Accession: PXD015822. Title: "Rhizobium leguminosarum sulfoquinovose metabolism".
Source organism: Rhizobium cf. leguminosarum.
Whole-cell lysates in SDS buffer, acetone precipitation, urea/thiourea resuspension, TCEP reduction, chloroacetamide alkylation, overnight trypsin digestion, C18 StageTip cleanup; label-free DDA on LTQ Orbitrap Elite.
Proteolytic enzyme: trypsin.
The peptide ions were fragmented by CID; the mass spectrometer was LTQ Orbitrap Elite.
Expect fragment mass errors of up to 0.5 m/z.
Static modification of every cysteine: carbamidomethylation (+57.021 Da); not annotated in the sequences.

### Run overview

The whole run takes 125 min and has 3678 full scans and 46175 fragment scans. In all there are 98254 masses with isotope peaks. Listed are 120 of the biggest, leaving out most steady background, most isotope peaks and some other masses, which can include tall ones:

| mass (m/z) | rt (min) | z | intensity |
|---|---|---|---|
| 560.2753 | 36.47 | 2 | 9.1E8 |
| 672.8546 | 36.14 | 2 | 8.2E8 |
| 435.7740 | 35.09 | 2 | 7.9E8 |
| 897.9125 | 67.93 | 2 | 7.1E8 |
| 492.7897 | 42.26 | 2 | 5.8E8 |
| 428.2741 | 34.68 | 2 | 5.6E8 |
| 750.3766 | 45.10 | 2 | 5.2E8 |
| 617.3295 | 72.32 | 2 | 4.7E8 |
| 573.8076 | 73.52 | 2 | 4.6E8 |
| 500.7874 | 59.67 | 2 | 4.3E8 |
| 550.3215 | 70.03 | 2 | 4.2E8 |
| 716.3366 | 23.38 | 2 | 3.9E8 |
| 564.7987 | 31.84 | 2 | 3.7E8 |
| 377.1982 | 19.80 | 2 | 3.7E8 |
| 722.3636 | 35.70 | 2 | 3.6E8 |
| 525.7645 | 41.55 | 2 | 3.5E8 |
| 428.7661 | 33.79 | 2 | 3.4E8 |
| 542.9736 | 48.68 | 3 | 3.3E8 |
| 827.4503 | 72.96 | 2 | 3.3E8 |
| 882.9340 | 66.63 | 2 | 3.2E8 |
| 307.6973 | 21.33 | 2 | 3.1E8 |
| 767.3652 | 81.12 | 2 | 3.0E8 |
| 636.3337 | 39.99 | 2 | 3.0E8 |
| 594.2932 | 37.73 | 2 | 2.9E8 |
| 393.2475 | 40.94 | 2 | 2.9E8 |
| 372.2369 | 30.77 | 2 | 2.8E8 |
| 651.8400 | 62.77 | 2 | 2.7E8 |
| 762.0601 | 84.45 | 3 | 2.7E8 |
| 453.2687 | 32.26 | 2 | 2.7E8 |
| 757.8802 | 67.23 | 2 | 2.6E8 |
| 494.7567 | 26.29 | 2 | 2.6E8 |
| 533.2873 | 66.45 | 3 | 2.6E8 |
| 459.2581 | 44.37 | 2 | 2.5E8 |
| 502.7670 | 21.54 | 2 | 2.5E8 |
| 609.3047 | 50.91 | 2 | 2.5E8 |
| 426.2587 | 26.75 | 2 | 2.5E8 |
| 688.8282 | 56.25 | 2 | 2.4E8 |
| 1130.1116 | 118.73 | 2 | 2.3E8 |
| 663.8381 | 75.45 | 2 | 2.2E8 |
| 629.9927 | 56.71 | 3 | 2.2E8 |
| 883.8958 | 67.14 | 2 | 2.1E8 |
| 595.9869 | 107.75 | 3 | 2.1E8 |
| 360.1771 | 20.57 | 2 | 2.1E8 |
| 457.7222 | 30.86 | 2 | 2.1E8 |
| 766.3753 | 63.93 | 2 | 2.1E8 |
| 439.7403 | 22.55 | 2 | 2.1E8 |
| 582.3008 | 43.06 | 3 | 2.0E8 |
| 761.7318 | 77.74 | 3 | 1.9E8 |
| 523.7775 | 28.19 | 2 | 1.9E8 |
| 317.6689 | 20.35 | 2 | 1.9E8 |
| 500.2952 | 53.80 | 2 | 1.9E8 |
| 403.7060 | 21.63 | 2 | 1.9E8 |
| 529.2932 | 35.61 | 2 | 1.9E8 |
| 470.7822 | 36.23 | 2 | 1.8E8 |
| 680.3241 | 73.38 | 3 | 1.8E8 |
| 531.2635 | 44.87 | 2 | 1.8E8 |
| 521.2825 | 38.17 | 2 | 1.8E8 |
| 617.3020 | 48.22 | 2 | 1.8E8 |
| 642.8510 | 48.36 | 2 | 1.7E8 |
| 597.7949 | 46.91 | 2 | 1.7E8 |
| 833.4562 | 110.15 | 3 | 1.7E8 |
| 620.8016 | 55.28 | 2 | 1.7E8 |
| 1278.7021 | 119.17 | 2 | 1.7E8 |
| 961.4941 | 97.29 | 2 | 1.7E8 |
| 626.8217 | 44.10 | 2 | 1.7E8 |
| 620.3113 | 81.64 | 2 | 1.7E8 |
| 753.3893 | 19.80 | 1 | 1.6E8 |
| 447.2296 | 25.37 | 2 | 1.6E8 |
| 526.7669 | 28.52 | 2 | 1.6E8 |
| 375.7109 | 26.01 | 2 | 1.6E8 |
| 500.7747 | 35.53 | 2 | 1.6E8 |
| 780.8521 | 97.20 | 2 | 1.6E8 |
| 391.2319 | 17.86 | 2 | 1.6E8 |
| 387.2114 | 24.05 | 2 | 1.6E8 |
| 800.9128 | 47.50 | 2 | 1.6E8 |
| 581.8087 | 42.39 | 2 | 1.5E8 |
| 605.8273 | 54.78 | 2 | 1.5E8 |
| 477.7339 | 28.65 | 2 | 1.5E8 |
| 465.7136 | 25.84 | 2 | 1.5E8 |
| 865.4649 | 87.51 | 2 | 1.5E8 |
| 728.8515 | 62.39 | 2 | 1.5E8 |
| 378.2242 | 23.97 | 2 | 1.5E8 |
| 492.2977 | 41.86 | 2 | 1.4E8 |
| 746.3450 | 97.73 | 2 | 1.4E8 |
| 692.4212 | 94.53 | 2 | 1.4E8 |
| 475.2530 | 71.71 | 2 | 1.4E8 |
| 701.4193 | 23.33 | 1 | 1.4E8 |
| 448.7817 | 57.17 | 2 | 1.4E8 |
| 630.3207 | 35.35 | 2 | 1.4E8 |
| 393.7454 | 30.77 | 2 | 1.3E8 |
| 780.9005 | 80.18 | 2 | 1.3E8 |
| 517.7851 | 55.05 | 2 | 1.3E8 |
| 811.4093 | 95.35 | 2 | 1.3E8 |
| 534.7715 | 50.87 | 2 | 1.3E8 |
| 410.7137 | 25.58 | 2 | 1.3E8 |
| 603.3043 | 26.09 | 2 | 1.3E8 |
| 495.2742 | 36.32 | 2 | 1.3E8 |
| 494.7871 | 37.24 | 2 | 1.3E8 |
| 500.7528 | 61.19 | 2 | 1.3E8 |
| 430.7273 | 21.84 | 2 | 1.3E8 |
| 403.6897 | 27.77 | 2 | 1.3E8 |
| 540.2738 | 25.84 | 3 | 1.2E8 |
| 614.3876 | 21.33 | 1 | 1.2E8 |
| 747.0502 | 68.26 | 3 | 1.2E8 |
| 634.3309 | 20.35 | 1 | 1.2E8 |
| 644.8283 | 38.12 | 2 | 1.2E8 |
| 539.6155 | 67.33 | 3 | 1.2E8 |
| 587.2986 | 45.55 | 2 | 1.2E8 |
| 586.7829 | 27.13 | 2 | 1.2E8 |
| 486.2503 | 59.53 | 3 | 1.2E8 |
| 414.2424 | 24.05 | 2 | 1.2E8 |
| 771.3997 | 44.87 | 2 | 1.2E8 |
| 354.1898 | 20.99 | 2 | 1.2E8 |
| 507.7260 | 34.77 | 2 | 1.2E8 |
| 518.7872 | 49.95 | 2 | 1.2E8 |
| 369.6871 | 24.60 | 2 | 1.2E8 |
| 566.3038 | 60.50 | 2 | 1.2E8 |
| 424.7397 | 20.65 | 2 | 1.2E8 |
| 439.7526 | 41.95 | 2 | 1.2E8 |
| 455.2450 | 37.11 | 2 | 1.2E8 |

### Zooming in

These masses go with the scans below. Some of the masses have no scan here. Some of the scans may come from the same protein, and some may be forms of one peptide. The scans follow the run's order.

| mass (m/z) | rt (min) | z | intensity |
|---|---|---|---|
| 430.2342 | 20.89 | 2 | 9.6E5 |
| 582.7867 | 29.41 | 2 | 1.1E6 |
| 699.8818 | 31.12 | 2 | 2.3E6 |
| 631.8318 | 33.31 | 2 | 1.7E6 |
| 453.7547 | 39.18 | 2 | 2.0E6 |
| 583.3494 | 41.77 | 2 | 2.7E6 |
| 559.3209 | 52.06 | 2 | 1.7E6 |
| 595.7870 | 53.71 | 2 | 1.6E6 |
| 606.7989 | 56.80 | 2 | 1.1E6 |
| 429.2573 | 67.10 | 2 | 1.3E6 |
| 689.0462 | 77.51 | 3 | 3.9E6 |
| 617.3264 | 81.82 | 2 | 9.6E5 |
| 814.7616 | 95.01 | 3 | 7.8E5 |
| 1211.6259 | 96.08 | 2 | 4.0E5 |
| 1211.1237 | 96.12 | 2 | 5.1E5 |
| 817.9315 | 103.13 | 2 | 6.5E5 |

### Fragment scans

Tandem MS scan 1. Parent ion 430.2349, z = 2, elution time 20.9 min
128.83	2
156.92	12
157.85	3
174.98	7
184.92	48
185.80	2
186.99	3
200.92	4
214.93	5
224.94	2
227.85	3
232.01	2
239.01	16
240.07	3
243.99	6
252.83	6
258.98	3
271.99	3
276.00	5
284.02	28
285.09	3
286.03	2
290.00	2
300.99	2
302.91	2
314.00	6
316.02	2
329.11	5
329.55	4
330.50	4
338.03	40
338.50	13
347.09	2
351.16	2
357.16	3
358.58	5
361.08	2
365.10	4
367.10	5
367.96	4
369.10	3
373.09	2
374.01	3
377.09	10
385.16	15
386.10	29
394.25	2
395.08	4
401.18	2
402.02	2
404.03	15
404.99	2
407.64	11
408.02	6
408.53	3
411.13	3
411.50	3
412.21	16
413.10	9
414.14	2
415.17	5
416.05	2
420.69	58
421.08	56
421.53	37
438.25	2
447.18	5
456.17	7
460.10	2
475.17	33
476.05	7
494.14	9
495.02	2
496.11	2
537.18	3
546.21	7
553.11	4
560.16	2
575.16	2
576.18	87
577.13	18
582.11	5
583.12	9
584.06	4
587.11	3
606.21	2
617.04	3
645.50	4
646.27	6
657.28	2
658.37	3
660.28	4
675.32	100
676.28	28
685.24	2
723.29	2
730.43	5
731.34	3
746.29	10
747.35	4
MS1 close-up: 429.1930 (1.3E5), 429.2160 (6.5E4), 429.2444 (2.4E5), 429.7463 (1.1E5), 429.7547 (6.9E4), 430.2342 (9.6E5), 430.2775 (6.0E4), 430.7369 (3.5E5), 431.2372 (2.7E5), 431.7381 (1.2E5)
Match: LAVTANDR
Probability correct: 98%
Source protein: 1-deoxy-D-xylulose 5-phosphate reductoisomerase (dxr, A0A7Y2R8E0, Rhizobium laguerreae)
Fragment ions:
174.98	y1
290.00	y2
404.03	y3
475.17	y4
576.18	y5
675.32	y6
338.03	y6 2+
746.29	y7
184.92	b2
284.02	b3
385.16	b4
456.17	b5
685.24	b7
386.10	y3-H2O
367.10	b4-H2O
156.92	a2 or y1-H2O
421.08	precursor-H2O 2+
404.99	y3 13C
476.05	y4 13C
577.13	y5 13C
676.28	y6 13C
747.35	y7 13C

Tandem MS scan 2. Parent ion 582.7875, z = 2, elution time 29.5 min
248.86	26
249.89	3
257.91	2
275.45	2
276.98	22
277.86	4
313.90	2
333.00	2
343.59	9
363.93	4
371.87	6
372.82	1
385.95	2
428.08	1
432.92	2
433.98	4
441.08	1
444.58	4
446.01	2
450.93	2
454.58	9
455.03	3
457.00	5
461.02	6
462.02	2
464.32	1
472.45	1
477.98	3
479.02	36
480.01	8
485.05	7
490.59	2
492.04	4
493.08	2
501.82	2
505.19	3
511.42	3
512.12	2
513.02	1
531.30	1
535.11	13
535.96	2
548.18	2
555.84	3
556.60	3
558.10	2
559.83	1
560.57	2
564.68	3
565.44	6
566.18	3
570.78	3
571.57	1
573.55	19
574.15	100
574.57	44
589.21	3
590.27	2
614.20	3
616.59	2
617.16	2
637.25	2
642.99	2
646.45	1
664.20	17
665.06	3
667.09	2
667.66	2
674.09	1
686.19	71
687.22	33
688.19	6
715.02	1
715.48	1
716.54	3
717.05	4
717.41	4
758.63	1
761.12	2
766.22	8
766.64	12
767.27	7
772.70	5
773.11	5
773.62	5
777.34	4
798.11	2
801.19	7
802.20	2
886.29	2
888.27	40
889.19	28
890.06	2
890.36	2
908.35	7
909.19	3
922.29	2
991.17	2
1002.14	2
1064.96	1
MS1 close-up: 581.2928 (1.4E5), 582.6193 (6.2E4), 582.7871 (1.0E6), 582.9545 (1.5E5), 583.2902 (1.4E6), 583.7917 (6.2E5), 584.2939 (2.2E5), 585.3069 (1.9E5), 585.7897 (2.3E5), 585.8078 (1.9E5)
Match: YISDPPPGYR
Probability correct: 90%
Source protein: Lipoprotein (ELH90_02770, A0A7M3DPV7, Rhizobium leguminosarum)
Fragment ions:
492.04	y4
589.21	y5
686.19	y6
343.59	y6 2+
801.19	y7
888.27	y8
444.58	y8 2+
276.98	b2
479.02	b4
461.02	b4-H2O
558.10	b5-H2O
573.55	precursor-H2O 2+
574.57	precursor-NH3 2+
462.02	b4-H2O 13C
480.01	b4 13C
493.08	y4 13C
687.22	y6 13C
802.20	y7 13C
889.19	y8 13C

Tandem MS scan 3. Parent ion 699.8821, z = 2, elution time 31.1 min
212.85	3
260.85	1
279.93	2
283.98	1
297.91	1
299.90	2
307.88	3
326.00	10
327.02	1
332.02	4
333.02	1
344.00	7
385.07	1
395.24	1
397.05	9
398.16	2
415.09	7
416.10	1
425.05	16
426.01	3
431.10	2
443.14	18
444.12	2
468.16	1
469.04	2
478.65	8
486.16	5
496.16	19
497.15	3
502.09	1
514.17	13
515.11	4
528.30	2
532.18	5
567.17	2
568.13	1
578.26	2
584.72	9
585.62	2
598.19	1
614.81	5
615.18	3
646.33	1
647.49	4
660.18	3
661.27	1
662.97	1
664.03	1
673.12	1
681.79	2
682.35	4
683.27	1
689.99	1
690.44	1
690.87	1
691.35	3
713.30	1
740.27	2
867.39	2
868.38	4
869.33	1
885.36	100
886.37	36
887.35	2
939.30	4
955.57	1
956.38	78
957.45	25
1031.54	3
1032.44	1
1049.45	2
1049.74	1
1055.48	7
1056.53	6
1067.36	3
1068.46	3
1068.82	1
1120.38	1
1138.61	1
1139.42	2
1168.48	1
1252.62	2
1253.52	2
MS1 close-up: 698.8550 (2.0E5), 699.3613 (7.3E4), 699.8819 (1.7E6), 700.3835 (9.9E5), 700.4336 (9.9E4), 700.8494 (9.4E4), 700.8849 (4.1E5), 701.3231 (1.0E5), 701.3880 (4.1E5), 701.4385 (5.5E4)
Match: ETLVAPQQTVANK
Probability correct: 99%
Source protein: Lipoprotein (ELH90_02770, A0A7M3DPV7, Rhizobium leguminosarum)
Fragment ions:
332.02	y3
532.18	y5
660.18	y6
885.36	y8
956.38	y9
478.65	y9 2+
1055.48	y10
528.30	y10 2+
584.72	y11 2+
344.00	b3
443.14	b4
514.17	b5
1067.36	b10
868.38	y8-NH3
939.30	y9-NH3
212.85	b2-H2O
326.00	b3-H2O
425.05	b4-H2O
496.16	b5-H2O
415.09	a4
486.16	a5
426.01	b4-H2O 13C
444.12	b4 13C
661.27	y6 13C
869.33	y8-NH3 13C
886.37	y8 13C
957.45	y9 13C
1056.53	y10 13C
1068.46	b10 13C

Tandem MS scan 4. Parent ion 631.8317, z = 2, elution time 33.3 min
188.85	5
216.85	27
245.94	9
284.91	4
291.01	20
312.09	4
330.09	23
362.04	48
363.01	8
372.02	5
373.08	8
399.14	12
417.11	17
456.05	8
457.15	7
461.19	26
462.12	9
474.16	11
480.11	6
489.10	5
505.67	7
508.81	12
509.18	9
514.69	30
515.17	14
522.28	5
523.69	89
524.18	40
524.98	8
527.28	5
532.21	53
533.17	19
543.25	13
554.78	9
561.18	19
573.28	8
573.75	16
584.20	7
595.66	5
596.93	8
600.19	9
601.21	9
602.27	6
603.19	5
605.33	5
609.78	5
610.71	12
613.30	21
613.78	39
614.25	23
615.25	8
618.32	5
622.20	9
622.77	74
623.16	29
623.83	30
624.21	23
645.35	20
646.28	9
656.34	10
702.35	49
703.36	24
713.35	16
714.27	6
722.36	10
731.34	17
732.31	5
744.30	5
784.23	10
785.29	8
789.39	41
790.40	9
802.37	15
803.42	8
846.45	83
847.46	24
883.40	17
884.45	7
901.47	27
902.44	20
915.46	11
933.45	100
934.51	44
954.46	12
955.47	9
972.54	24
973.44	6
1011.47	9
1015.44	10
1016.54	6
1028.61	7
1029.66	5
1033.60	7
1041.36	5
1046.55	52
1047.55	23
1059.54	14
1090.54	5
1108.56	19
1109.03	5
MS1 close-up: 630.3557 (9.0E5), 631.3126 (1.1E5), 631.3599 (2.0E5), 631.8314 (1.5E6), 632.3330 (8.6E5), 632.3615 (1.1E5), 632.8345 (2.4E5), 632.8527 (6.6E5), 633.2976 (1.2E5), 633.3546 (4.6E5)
Match: SELSGSGIAVASGK
Probability correct: 99%
Source protein: 1-deoxy-D-xylulose 5-phosphate reductoisomerase (dxr, A0A7Y2R8E0, Rhizobium laguerreae)
Fragment ions:
291.01	y3
362.04	y4
461.19	y5
532.21	y6
645.35	y7
702.35	y8
789.39	y9
846.45	y10
933.45	y11
1046.55	y12
523.69	y12 2+
330.09	b3
417.11	b4
474.16	b5
561.18	b6
618.32	b7
731.34	b8
802.37	b9
901.47	b10
972.54	b11
1059.54	b12
915.46	y11-H2O
1028.61	y12-H2O
312.09	b3-H2O
399.14	b4-H2O
543.25	b6-H2O
600.19	b7-H2O
713.35	b8-H2O
784.23	b9-H2O
883.40	b10-H2O
954.46	b11-H2O
622.77	precursor-H2O 2+
363.01	y4 13C
462.12	y5 13C
646.28	y7 13C
703.36	y8 13C
714.27	b8-H2O 13C
732.31	b8 13C
790.40	y9 13C
803.42	b9 13C
847.46	y10 13C
884.45	b10-H2O 13C
902.44	b10 13C
934.51	y11 13C
973.44	b11 13C
1029.66	y12-H2O 13C
1047.55	y12 13C

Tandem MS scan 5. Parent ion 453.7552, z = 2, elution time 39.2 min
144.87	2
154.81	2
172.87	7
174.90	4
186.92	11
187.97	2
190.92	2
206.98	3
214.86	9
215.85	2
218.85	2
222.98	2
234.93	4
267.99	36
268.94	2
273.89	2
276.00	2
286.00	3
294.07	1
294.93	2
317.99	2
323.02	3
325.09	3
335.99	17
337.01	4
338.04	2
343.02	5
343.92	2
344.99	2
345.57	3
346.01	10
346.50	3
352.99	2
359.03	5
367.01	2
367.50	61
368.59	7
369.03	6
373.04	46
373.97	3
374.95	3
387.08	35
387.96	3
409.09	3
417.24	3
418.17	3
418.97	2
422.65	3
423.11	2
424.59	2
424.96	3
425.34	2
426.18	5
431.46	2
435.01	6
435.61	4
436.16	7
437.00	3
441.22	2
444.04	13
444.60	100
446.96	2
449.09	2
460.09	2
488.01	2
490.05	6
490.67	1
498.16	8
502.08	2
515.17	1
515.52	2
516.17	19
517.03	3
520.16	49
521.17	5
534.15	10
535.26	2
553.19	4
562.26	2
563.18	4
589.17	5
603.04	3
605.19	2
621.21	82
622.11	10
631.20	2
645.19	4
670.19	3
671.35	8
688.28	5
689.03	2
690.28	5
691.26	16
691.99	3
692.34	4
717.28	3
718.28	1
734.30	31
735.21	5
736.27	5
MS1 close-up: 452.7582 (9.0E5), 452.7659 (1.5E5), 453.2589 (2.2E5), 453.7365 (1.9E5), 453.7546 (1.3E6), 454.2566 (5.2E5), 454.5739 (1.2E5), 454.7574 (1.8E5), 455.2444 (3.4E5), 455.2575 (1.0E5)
Match: ATLTFPTR
Probability correct: 99%
Source protein: Ribosomal RNA small subunit methyltransferase E (A4A59_25490, A0A154IEQ9, Rhizobium leguminosarum)
Fragment ions:
174.90	y1
373.04	y3
520.16	y4
621.21	y5
734.30	y6
367.50	y6 2+
286.00	b3
387.08	b4
534.15	b5
717.28	y6-NH3
267.99	b3-H2O
516.17	b5-H2O
444.60	precursor-H2O 2+
373.97	y3 13C
387.96	b4 13C
517.03	b5-H2O 13C
521.17	y4 13C
535.26	b5 13C
622.11	y5 13C
718.28	y6-NH3 13C
735.21	y6 13C

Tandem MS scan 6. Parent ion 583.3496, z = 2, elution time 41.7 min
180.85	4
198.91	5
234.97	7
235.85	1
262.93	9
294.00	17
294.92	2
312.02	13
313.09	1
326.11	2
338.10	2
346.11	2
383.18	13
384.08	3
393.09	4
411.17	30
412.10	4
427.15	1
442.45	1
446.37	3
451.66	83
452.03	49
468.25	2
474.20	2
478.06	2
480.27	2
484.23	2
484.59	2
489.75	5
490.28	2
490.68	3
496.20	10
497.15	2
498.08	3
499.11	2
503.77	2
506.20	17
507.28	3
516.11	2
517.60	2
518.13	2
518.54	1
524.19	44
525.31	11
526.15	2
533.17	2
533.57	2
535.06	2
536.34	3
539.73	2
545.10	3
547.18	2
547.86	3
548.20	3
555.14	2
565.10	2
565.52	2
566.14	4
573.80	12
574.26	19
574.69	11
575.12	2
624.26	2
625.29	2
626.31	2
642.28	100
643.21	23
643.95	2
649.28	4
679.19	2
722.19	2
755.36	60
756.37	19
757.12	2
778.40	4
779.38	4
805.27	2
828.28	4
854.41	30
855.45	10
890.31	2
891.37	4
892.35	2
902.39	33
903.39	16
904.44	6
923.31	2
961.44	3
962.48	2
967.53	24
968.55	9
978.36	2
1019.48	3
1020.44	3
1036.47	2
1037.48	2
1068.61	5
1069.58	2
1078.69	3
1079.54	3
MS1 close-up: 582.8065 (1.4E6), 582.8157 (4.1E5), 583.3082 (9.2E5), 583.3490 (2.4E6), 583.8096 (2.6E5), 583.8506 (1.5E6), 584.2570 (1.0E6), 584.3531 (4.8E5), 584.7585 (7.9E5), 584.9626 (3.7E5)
Match: PTLVLPAQAQK
Probability correct: 99%
Source protein: Lipoprotein (ELH90_02770, A0A7M3DPV7, Rhizobium leguminosarum)
Fragment ions:
642.28	y6
755.36	y7
854.41	y8
967.53	y9
484.23	y9 2+
1068.61	y10
198.91	b2
312.02	b3
411.17	b4
524.19	b5
891.37	b9
1019.48	b10
294.00	b3-H2O
393.09	b4-H2O
506.20	b5-H2O
383.18	a4
574.26	precursor-H2O 2+
412.10	b4 13C
507.28	b5-H2O 13C
525.31	b5 13C
643.21	y6 13C
756.37	y7 13C
855.45	y8 13C
892.35	b9 13C
968.55	y9 13C
1069.58	y10 13C

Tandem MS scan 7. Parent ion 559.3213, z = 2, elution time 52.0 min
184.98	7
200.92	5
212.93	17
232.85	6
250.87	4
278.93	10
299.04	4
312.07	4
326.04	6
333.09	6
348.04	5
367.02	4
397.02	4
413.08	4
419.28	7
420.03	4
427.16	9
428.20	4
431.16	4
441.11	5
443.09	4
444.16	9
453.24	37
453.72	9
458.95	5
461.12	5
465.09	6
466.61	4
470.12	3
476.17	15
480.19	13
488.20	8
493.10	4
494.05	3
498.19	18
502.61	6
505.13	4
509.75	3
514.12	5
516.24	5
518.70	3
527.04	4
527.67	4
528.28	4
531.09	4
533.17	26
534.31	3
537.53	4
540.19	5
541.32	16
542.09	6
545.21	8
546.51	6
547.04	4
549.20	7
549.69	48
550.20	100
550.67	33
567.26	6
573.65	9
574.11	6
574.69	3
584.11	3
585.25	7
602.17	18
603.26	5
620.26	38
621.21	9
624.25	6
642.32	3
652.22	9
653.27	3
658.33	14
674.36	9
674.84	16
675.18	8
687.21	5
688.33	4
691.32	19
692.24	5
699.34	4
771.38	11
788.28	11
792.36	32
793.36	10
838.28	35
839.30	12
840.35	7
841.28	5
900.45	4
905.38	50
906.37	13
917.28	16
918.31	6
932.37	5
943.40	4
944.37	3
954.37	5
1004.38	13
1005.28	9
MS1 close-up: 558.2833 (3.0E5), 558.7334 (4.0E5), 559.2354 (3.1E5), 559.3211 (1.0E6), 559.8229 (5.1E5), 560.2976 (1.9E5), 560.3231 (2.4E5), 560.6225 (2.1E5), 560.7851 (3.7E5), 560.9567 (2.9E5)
Match: VILTASGGPFR
Probability correct: 99%
Source protein: 1-deoxy-D-xylulose 5-phosphate reductoisomerase (dxr, A0A7Y2R8E0, Rhizobium laguerreae)
Fragment ions:
419.28	y3
476.17	y4
533.17	y5
620.26	y6
691.32	y7
792.36	y8
905.38	y9
453.24	y9 2+
212.93	b2
427.16	b4
498.19	b5
585.25	b6
642.32	b7
699.34	b8
943.40	b10
602.17	y6-H2O
444.16	y9-H2O 2+
480.19	b5-H2O
567.26	b6-H2O
624.25	b7-H2O
550.20	precursor-H2O 2+
534.31	y5 13C
621.21	y6 13C
692.24	y7 13C
793.36	y8 13C
906.37	y9 13C

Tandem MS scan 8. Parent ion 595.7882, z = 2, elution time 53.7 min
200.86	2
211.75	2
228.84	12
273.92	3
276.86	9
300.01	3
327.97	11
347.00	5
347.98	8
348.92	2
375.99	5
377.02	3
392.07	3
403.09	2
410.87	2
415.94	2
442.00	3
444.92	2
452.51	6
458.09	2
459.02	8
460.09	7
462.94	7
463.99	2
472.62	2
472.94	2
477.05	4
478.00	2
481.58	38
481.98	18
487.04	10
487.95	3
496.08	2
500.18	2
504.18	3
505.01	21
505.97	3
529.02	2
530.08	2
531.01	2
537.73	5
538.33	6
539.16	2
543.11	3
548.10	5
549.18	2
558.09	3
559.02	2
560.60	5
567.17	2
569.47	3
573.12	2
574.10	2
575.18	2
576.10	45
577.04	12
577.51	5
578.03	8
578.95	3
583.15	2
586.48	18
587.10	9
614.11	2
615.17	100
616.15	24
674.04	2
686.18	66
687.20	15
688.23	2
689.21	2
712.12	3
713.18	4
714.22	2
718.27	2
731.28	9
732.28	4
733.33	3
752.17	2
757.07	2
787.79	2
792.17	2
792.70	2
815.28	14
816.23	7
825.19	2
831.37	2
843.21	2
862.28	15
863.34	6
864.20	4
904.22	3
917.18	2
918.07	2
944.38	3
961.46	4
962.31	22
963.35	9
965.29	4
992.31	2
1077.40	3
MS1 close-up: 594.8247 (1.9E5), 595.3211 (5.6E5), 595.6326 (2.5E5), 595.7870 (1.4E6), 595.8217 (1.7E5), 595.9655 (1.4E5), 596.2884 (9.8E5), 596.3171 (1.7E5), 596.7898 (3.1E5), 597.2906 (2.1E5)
Match: LDFEAPDEVR
Probability correct: 99%
Source protein: a variant or close relative of 1-deoxy-D-xylulose 5-phosphate reductoisomerase (dxr, A0A7Y2R8E0, Rhizobium laguerreae)
Fragment ions:
403.09	y3
615.17	y5
686.18	y6
815.28	y7
962.31	y8
481.58	y8 2+
1077.40	y9
228.84	b2
375.99	b3
505.01	b4
576.10	b5
917.18	b8
944.38	y8-H2O
487.04	b4-H2O
558.09	b5-H2O
347.98	a3
477.05	a4
548.10	a5
586.48	precursor-H2O 2+
487.95	b4-H2O 13C
505.97	b4 13C
577.04	b5 13C
616.15	y5 13C
687.20	y6 13C
816.23	y7 13C
963.35	y8 13C

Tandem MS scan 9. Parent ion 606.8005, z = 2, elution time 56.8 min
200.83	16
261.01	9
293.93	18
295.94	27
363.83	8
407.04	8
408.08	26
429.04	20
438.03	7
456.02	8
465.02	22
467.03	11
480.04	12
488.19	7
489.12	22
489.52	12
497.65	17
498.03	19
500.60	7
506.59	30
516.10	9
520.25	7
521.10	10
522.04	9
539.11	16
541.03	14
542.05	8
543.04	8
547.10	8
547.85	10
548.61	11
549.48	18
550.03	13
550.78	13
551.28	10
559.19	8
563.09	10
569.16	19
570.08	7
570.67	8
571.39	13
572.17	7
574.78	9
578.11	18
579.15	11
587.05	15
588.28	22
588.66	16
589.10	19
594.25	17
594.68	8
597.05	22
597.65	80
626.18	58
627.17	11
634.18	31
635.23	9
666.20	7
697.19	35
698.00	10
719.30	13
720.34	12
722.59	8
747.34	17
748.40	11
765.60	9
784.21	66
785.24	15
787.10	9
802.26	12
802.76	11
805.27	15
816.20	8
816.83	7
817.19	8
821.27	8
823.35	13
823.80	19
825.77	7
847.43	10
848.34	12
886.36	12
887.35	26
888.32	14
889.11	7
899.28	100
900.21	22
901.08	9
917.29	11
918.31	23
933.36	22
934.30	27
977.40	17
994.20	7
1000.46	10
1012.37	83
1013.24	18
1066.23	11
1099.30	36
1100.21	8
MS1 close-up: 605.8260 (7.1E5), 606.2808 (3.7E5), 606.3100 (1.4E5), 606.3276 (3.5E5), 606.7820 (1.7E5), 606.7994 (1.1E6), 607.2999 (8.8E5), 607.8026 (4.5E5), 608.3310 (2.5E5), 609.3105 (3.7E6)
Match: ISIDSASMFNK
Probability correct: 99%
Source protein: 1-deoxy-D-xylulose 5-phosphate reductoisomerase (dxr, A0A7Y2R8E0, Rhizobium laguerreae)
Fragment ions:
261.01	y2
408.08	y3
539.11	y4
626.18	y5
697.19	y6
784.21	y7
899.28	y8
1012.37	y9
506.59	y9 2+
1099.30	y10
429.04	b4
516.10	b5
805.27	b8
521.10	y4-H2O
994.20	y9-H2O
569.16	b6-H2O
934.30	b9-H2O
488.19	a5
597.65	precursor-H2O 2+
570.08	b6-H2O 13C
627.17	y5 13C
698.00	y6 13C
785.24	y7 13C
900.21	y8 13C
1013.24	y9 13C
1100.21	y10 13C

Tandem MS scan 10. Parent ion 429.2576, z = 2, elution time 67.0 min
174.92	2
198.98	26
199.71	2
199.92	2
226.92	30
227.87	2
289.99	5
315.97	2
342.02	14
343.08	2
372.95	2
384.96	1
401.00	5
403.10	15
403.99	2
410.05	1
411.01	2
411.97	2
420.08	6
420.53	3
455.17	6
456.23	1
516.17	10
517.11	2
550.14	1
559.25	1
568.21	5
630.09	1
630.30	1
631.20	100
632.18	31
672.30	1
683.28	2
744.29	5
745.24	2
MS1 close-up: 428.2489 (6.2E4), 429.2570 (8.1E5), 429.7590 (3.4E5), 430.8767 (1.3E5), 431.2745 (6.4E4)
Match: LLDLLDR
Probability correct: 90%
Source protein: Ribosomal RNA small subunit methyltransferase E (A4A59_25490, A0A154IEQ9, Rhizobium leguminosarum)
Fragment ions:
289.99	y2
403.10	y3
516.17	y4
631.20	y5
744.29	y6
226.92	b2
342.02	b3
455.17	b4
568.21	b5
683.28	b6
198.98	a2
420.08	precursor-H2O 2+
403.99	y3 13C
456.23	b4 13C
517.11	y4 13C
632.18	y5 13C
745.24	y6 13C

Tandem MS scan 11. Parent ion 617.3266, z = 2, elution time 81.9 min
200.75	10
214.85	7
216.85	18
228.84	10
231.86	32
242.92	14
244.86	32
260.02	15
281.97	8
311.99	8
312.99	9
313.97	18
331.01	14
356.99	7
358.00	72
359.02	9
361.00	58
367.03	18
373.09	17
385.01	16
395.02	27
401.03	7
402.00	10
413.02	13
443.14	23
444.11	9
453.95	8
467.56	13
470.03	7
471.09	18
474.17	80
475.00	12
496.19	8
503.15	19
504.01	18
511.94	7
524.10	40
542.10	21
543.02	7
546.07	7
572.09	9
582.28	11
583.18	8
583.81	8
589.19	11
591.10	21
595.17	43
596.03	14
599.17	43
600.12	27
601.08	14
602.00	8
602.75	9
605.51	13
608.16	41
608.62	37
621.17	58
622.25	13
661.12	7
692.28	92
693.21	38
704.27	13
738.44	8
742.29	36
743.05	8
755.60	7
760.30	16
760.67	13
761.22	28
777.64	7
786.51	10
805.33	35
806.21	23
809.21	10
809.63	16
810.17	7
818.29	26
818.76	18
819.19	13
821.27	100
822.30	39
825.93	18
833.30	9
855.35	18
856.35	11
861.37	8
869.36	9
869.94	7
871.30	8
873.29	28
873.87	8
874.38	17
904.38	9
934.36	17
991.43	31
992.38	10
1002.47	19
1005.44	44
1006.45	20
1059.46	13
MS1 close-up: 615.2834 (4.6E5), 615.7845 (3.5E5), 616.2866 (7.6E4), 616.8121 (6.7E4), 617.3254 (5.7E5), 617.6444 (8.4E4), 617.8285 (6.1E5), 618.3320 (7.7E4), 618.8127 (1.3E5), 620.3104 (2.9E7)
Match: EVALEAFIEGR
Probability correct: 99%
Source protein: 1-deoxy-D-xylulose 5-phosphate reductoisomerase (dxr, A0A7Y2R8E0, Rhizobium laguerreae)
Fragment ions:
231.86	y2
361.00	y3
474.17	y4
621.17	y5
692.28	y6
821.27	y7
934.36	y8
1005.44	y9
503.15	y9 2+
228.84	b2
413.02	b4
542.10	b5
760.30	b7
873.29	b8
1002.47	b9
1059.46	b10
281.97	b3-H2O
395.02	b4-H2O
524.10	b5-H2O
595.17	b6-H2O
742.29	b7-H2O
855.35	b8-H2O
385.01	a4
608.16	precursor-H2O 2+
475.00	y4 13C
543.02	b5 13C
596.03	b6-H2O 13C
622.25	y5 13C
693.21	y6 13C
822.30	y7 13C
856.35	b8-H2O 13C
1006.45	y9 13C

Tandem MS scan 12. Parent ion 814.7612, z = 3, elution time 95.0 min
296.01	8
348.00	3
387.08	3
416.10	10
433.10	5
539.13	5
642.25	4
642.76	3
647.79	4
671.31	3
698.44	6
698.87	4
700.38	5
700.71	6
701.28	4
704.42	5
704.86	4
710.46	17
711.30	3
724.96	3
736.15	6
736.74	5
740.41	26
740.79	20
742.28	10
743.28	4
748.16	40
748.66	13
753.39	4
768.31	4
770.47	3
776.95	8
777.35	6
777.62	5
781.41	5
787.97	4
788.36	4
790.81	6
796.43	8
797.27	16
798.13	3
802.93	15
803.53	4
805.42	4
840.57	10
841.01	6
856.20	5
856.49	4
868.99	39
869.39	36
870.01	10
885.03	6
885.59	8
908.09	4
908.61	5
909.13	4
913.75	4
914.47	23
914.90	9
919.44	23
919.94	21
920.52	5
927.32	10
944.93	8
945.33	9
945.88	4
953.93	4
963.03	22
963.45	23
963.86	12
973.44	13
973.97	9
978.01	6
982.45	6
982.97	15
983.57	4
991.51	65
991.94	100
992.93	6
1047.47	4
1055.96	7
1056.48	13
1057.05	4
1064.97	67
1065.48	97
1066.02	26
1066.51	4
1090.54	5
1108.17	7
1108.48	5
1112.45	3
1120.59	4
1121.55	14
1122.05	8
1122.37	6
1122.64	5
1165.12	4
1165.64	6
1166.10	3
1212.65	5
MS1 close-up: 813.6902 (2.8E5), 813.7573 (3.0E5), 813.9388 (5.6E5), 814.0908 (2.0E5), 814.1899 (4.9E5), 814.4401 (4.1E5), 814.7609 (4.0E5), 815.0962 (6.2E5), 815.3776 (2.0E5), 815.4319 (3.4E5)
Match: LSIFGSTGSIGQNTLNVVDHLGGR
Probability correct: 99%
Source protein: 1-deoxy-D-xylulose 5-phosphate reductoisomerase (dxr, A0A7Y2R8E0, Rhizobium laguerreae)
Fragment ions:
539.13	y5
753.39	y7
740.41	y14 2+
797.27	y15 2+
840.57	y16 2+
868.99	y17 2+
919.44	y18 2+
963.03	y19 2+
991.94	y20 2+
1065.48	y21 2+
710.46	y21 3+
1121.55	y22 2+
748.16	y22 3+
1165.12	y23 2+
963.45	b10
296.01	b3-H2O
945.33	b10-H2O

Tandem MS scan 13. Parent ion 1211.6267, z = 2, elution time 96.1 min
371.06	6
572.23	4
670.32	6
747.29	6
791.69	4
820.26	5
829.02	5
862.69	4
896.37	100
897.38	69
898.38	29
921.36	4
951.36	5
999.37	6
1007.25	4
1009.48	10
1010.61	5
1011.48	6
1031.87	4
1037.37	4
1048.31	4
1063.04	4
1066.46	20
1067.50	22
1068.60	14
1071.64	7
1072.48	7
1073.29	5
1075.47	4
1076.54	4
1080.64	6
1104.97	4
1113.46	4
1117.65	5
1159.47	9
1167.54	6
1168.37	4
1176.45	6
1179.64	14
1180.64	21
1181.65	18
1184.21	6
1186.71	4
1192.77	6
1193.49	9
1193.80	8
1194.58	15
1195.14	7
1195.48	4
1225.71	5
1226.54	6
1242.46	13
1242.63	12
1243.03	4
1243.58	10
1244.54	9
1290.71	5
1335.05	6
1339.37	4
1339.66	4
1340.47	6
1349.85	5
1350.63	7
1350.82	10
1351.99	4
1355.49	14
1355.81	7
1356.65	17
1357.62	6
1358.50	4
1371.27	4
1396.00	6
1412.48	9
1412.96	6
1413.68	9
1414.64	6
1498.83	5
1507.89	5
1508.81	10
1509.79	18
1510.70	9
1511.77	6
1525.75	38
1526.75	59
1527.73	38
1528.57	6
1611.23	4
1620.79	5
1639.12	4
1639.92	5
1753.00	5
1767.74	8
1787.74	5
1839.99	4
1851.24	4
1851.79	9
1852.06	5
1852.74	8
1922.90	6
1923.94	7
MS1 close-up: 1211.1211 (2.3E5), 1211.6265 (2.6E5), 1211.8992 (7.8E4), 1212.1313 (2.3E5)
Match: AN(deam)VVEAAEQCGILGIPEVAEPVR
Probability correct: 40%
Runners-up: ANVVEAAEQ(deam)CGILGIPEVAEPVR (prob. 40%); ANVVEAAEQCGILGIPEVAEPVR via the M+1 peak (prob. 5%)
Source protein: a variant or close relative of Ribosomal RNA small subunit methyltransferase E (A4A59_25490, A0A154IEQ9, Rhizobium leguminosarum)
Fragment ions (top candidate):
670.32	y6
1009.48	y9
1066.46	y10
1179.64	y11
1349.85	y13
1509.79	y14
1243.58	b12
1356.65	b13
1413.68	b14
1526.75	b15
1851.79	b18
1922.90	b19
1620.79	y15-NH3
1113.46	b11-NH3
1226.54	b12-NH3
1339.66	b13-NH3
1508.81	b15-H2O
896.37	y8 or b9-NH3
1010.61	y9 13C
1244.54	b12 13C
1357.62	b13 13C
1414.64	b14 13C
1510.70	y14 13C
1527.73	b15 13C
1923.94	b19 13C

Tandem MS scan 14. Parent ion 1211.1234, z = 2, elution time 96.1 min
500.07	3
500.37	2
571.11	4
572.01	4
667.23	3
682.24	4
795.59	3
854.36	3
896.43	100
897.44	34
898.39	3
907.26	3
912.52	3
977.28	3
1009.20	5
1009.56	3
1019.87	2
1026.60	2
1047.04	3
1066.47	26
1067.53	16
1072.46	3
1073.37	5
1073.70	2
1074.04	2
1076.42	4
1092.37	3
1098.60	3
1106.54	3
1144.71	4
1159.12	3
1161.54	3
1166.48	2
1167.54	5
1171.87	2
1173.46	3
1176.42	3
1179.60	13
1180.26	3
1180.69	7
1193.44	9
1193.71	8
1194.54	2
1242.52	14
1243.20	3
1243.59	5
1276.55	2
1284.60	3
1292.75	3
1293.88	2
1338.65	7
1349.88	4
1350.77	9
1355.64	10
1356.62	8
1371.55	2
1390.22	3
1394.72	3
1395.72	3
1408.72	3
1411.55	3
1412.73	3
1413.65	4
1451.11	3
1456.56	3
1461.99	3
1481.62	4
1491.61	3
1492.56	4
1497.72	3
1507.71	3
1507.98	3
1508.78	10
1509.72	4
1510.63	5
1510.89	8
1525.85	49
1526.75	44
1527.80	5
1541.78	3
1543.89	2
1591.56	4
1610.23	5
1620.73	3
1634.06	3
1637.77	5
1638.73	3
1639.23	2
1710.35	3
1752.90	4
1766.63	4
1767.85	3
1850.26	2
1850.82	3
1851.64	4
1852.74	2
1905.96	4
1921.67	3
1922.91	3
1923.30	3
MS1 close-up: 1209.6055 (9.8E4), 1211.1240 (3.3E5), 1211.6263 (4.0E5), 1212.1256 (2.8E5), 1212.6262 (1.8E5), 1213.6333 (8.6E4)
Match: ANVVEAAEQCGILGIPEVAEPVR
Probability correct: 99%
Source protein: a variant or close relative of Ribosomal RNA small subunit methyltransferase E (A4A59_25490, A0A154IEQ9, Rhizobium leguminosarum)
Fragment ions:
500.37	y4
896.43	y8
1009.56	y9
1066.47	y10
1179.60	y11
1292.75	y12
1637.77	y15
912.52	b9
1072.46	b10
1242.52	b12
1355.64	b13
1412.73	b14
1525.85	b15
1850.82	b18
1161.54	y11-H2O
1338.65	b13-NH3
1507.71	b15-H2O
1508.78	b15-NH3
1497.72	a15
897.44	y8 13C
1067.53	y10 13C
1293.88	y12 13C
1356.62	b13 13C
1526.75	b15 13C
1638.73	y15 13C
1851.64	b18 13C

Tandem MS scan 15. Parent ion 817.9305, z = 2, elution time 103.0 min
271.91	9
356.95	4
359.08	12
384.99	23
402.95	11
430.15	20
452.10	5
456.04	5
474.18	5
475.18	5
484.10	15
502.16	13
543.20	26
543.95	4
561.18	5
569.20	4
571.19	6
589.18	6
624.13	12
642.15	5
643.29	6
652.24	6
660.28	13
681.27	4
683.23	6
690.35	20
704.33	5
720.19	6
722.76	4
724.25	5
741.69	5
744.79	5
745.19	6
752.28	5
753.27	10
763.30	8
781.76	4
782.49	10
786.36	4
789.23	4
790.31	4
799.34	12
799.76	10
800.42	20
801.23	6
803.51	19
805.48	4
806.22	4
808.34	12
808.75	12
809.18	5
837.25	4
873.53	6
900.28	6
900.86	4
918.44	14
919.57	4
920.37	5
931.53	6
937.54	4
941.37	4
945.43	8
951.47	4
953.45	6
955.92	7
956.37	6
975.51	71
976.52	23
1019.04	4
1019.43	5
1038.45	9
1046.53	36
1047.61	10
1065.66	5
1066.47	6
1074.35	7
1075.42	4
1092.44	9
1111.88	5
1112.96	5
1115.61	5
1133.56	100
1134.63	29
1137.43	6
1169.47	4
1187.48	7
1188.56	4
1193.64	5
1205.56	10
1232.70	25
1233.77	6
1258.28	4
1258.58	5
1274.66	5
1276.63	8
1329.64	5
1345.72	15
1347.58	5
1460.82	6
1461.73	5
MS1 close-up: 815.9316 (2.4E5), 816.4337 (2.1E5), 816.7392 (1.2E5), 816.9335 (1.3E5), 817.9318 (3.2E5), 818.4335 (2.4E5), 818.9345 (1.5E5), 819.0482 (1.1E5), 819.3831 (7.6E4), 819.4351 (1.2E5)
Match: ECLVSAGDLFIAAIR
Probability correct: 99%
Source protein: 1-deoxy-D-xylulose 5-phosphate reductoisomerase (dxr, A0A7Y2R8E0, Rhizobium laguerreae)
Fragment ions:
359.08	y3
430.15	y4
543.20	y5
690.35	y6
803.51	y7
918.44	y8
975.51	y9
1046.53	y10
1133.56	y11
1232.70	y12
1345.72	y13
753.27	y14 2+
502.16	b4
589.18	b5
660.28	b6
945.43	b9
1092.44	b10
1205.56	b11
1276.63	b12
1347.58	b13
1460.82	b14
1115.61	y11-H2O
271.91	b2-H2O
384.99	b3-H2O
484.10	b4-H2O
571.19	b5-H2O
642.15	b6-H2O
1074.35	b10-H2O
1187.48	b11-H2O
1258.58	b12-H2O
1329.64	b13-H2O
474.18	a4
561.18	a5
808.75	precursor-H2O 2+
919.57	y8 13C
976.52	y9 13C
1047.61	y10 13C
1075.42	b10-H2O 13C
1134.63	y11 13C
1188.56	b11-H2O 13C
1233.77	y12 13C
1461.73	b14 13C

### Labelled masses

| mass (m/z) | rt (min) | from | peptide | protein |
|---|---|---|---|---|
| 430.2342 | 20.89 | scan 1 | LAVTANDR | dxr |
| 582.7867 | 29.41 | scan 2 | YISDPPPGYR | Lipoprotein (A0A7M3DPV7) |
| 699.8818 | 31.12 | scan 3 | ETLVAPQQTVANK | Lipoprotein (A0A7M3DPV7) |
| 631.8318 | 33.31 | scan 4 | SELSGSGIAVASGK | dxr |
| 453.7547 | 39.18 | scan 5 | ATLTFPTR | Ribosomal RNA small subunit methyltransferase E (A0A154IEQ9) |
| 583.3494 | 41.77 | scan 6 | PTLVLPAQAQK | Lipoprotein (A0A7M3DPV7) |
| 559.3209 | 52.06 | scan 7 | VILTASGGPFR | dxr |
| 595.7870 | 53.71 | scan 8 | LDFEAPDEVR | a variant or close relative of dxr |
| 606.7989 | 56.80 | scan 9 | ISIDSASMFNK | dxr |
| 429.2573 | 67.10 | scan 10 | LLDLLDR | Ribosomal RNA small subunit methyltransferase E (A0A154IEQ9) |
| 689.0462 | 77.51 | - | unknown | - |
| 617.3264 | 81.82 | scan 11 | EVALEAFIEGR | dxr |
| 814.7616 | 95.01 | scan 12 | LSIFGSTGSIGQNTLNVVDHLGGR | dxr |
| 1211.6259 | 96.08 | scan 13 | AN(deam)VVEAAEQCGILGIPEVAEPVR (uncertain) | a variant or close relative of Ribosomal RNA small subunit methyltransferase E (A0A154IEQ9) |
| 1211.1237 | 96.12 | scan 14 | ANVVEAAEQCGILGIPEVAEPVR | a variant or close relative of Ribosomal RNA small subunit methyltransferase E (A0A154IEQ9) |
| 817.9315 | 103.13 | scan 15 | ECLVSAGDLFIAAIR | dxr |

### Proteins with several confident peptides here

- Scans 1, 4, 7, 8, 9, 11, 12 and 15: 8 peptides of 1-deoxy-D-xylulose 5-phosphate reductoisomerase (dxr, A0A7Y2R8E0, Rhizobium laguerreae) or of its close relatives.
- Scans 2, 3 and 6: 3 peptides of Lipoprotein (ELH90_02770, A0A7M3DPV7, Rhizobium leguminosarum). These scans cover residues 68-91 and 160-169 of its 209 residues.
- Scans 5, 10, 13 and 14: 3 peptides of Ribosomal RNA small subunit methyltransferase E (A4A59_25490, A0A154IEQ9, Rhizobium leguminosarum) or of its close relatives.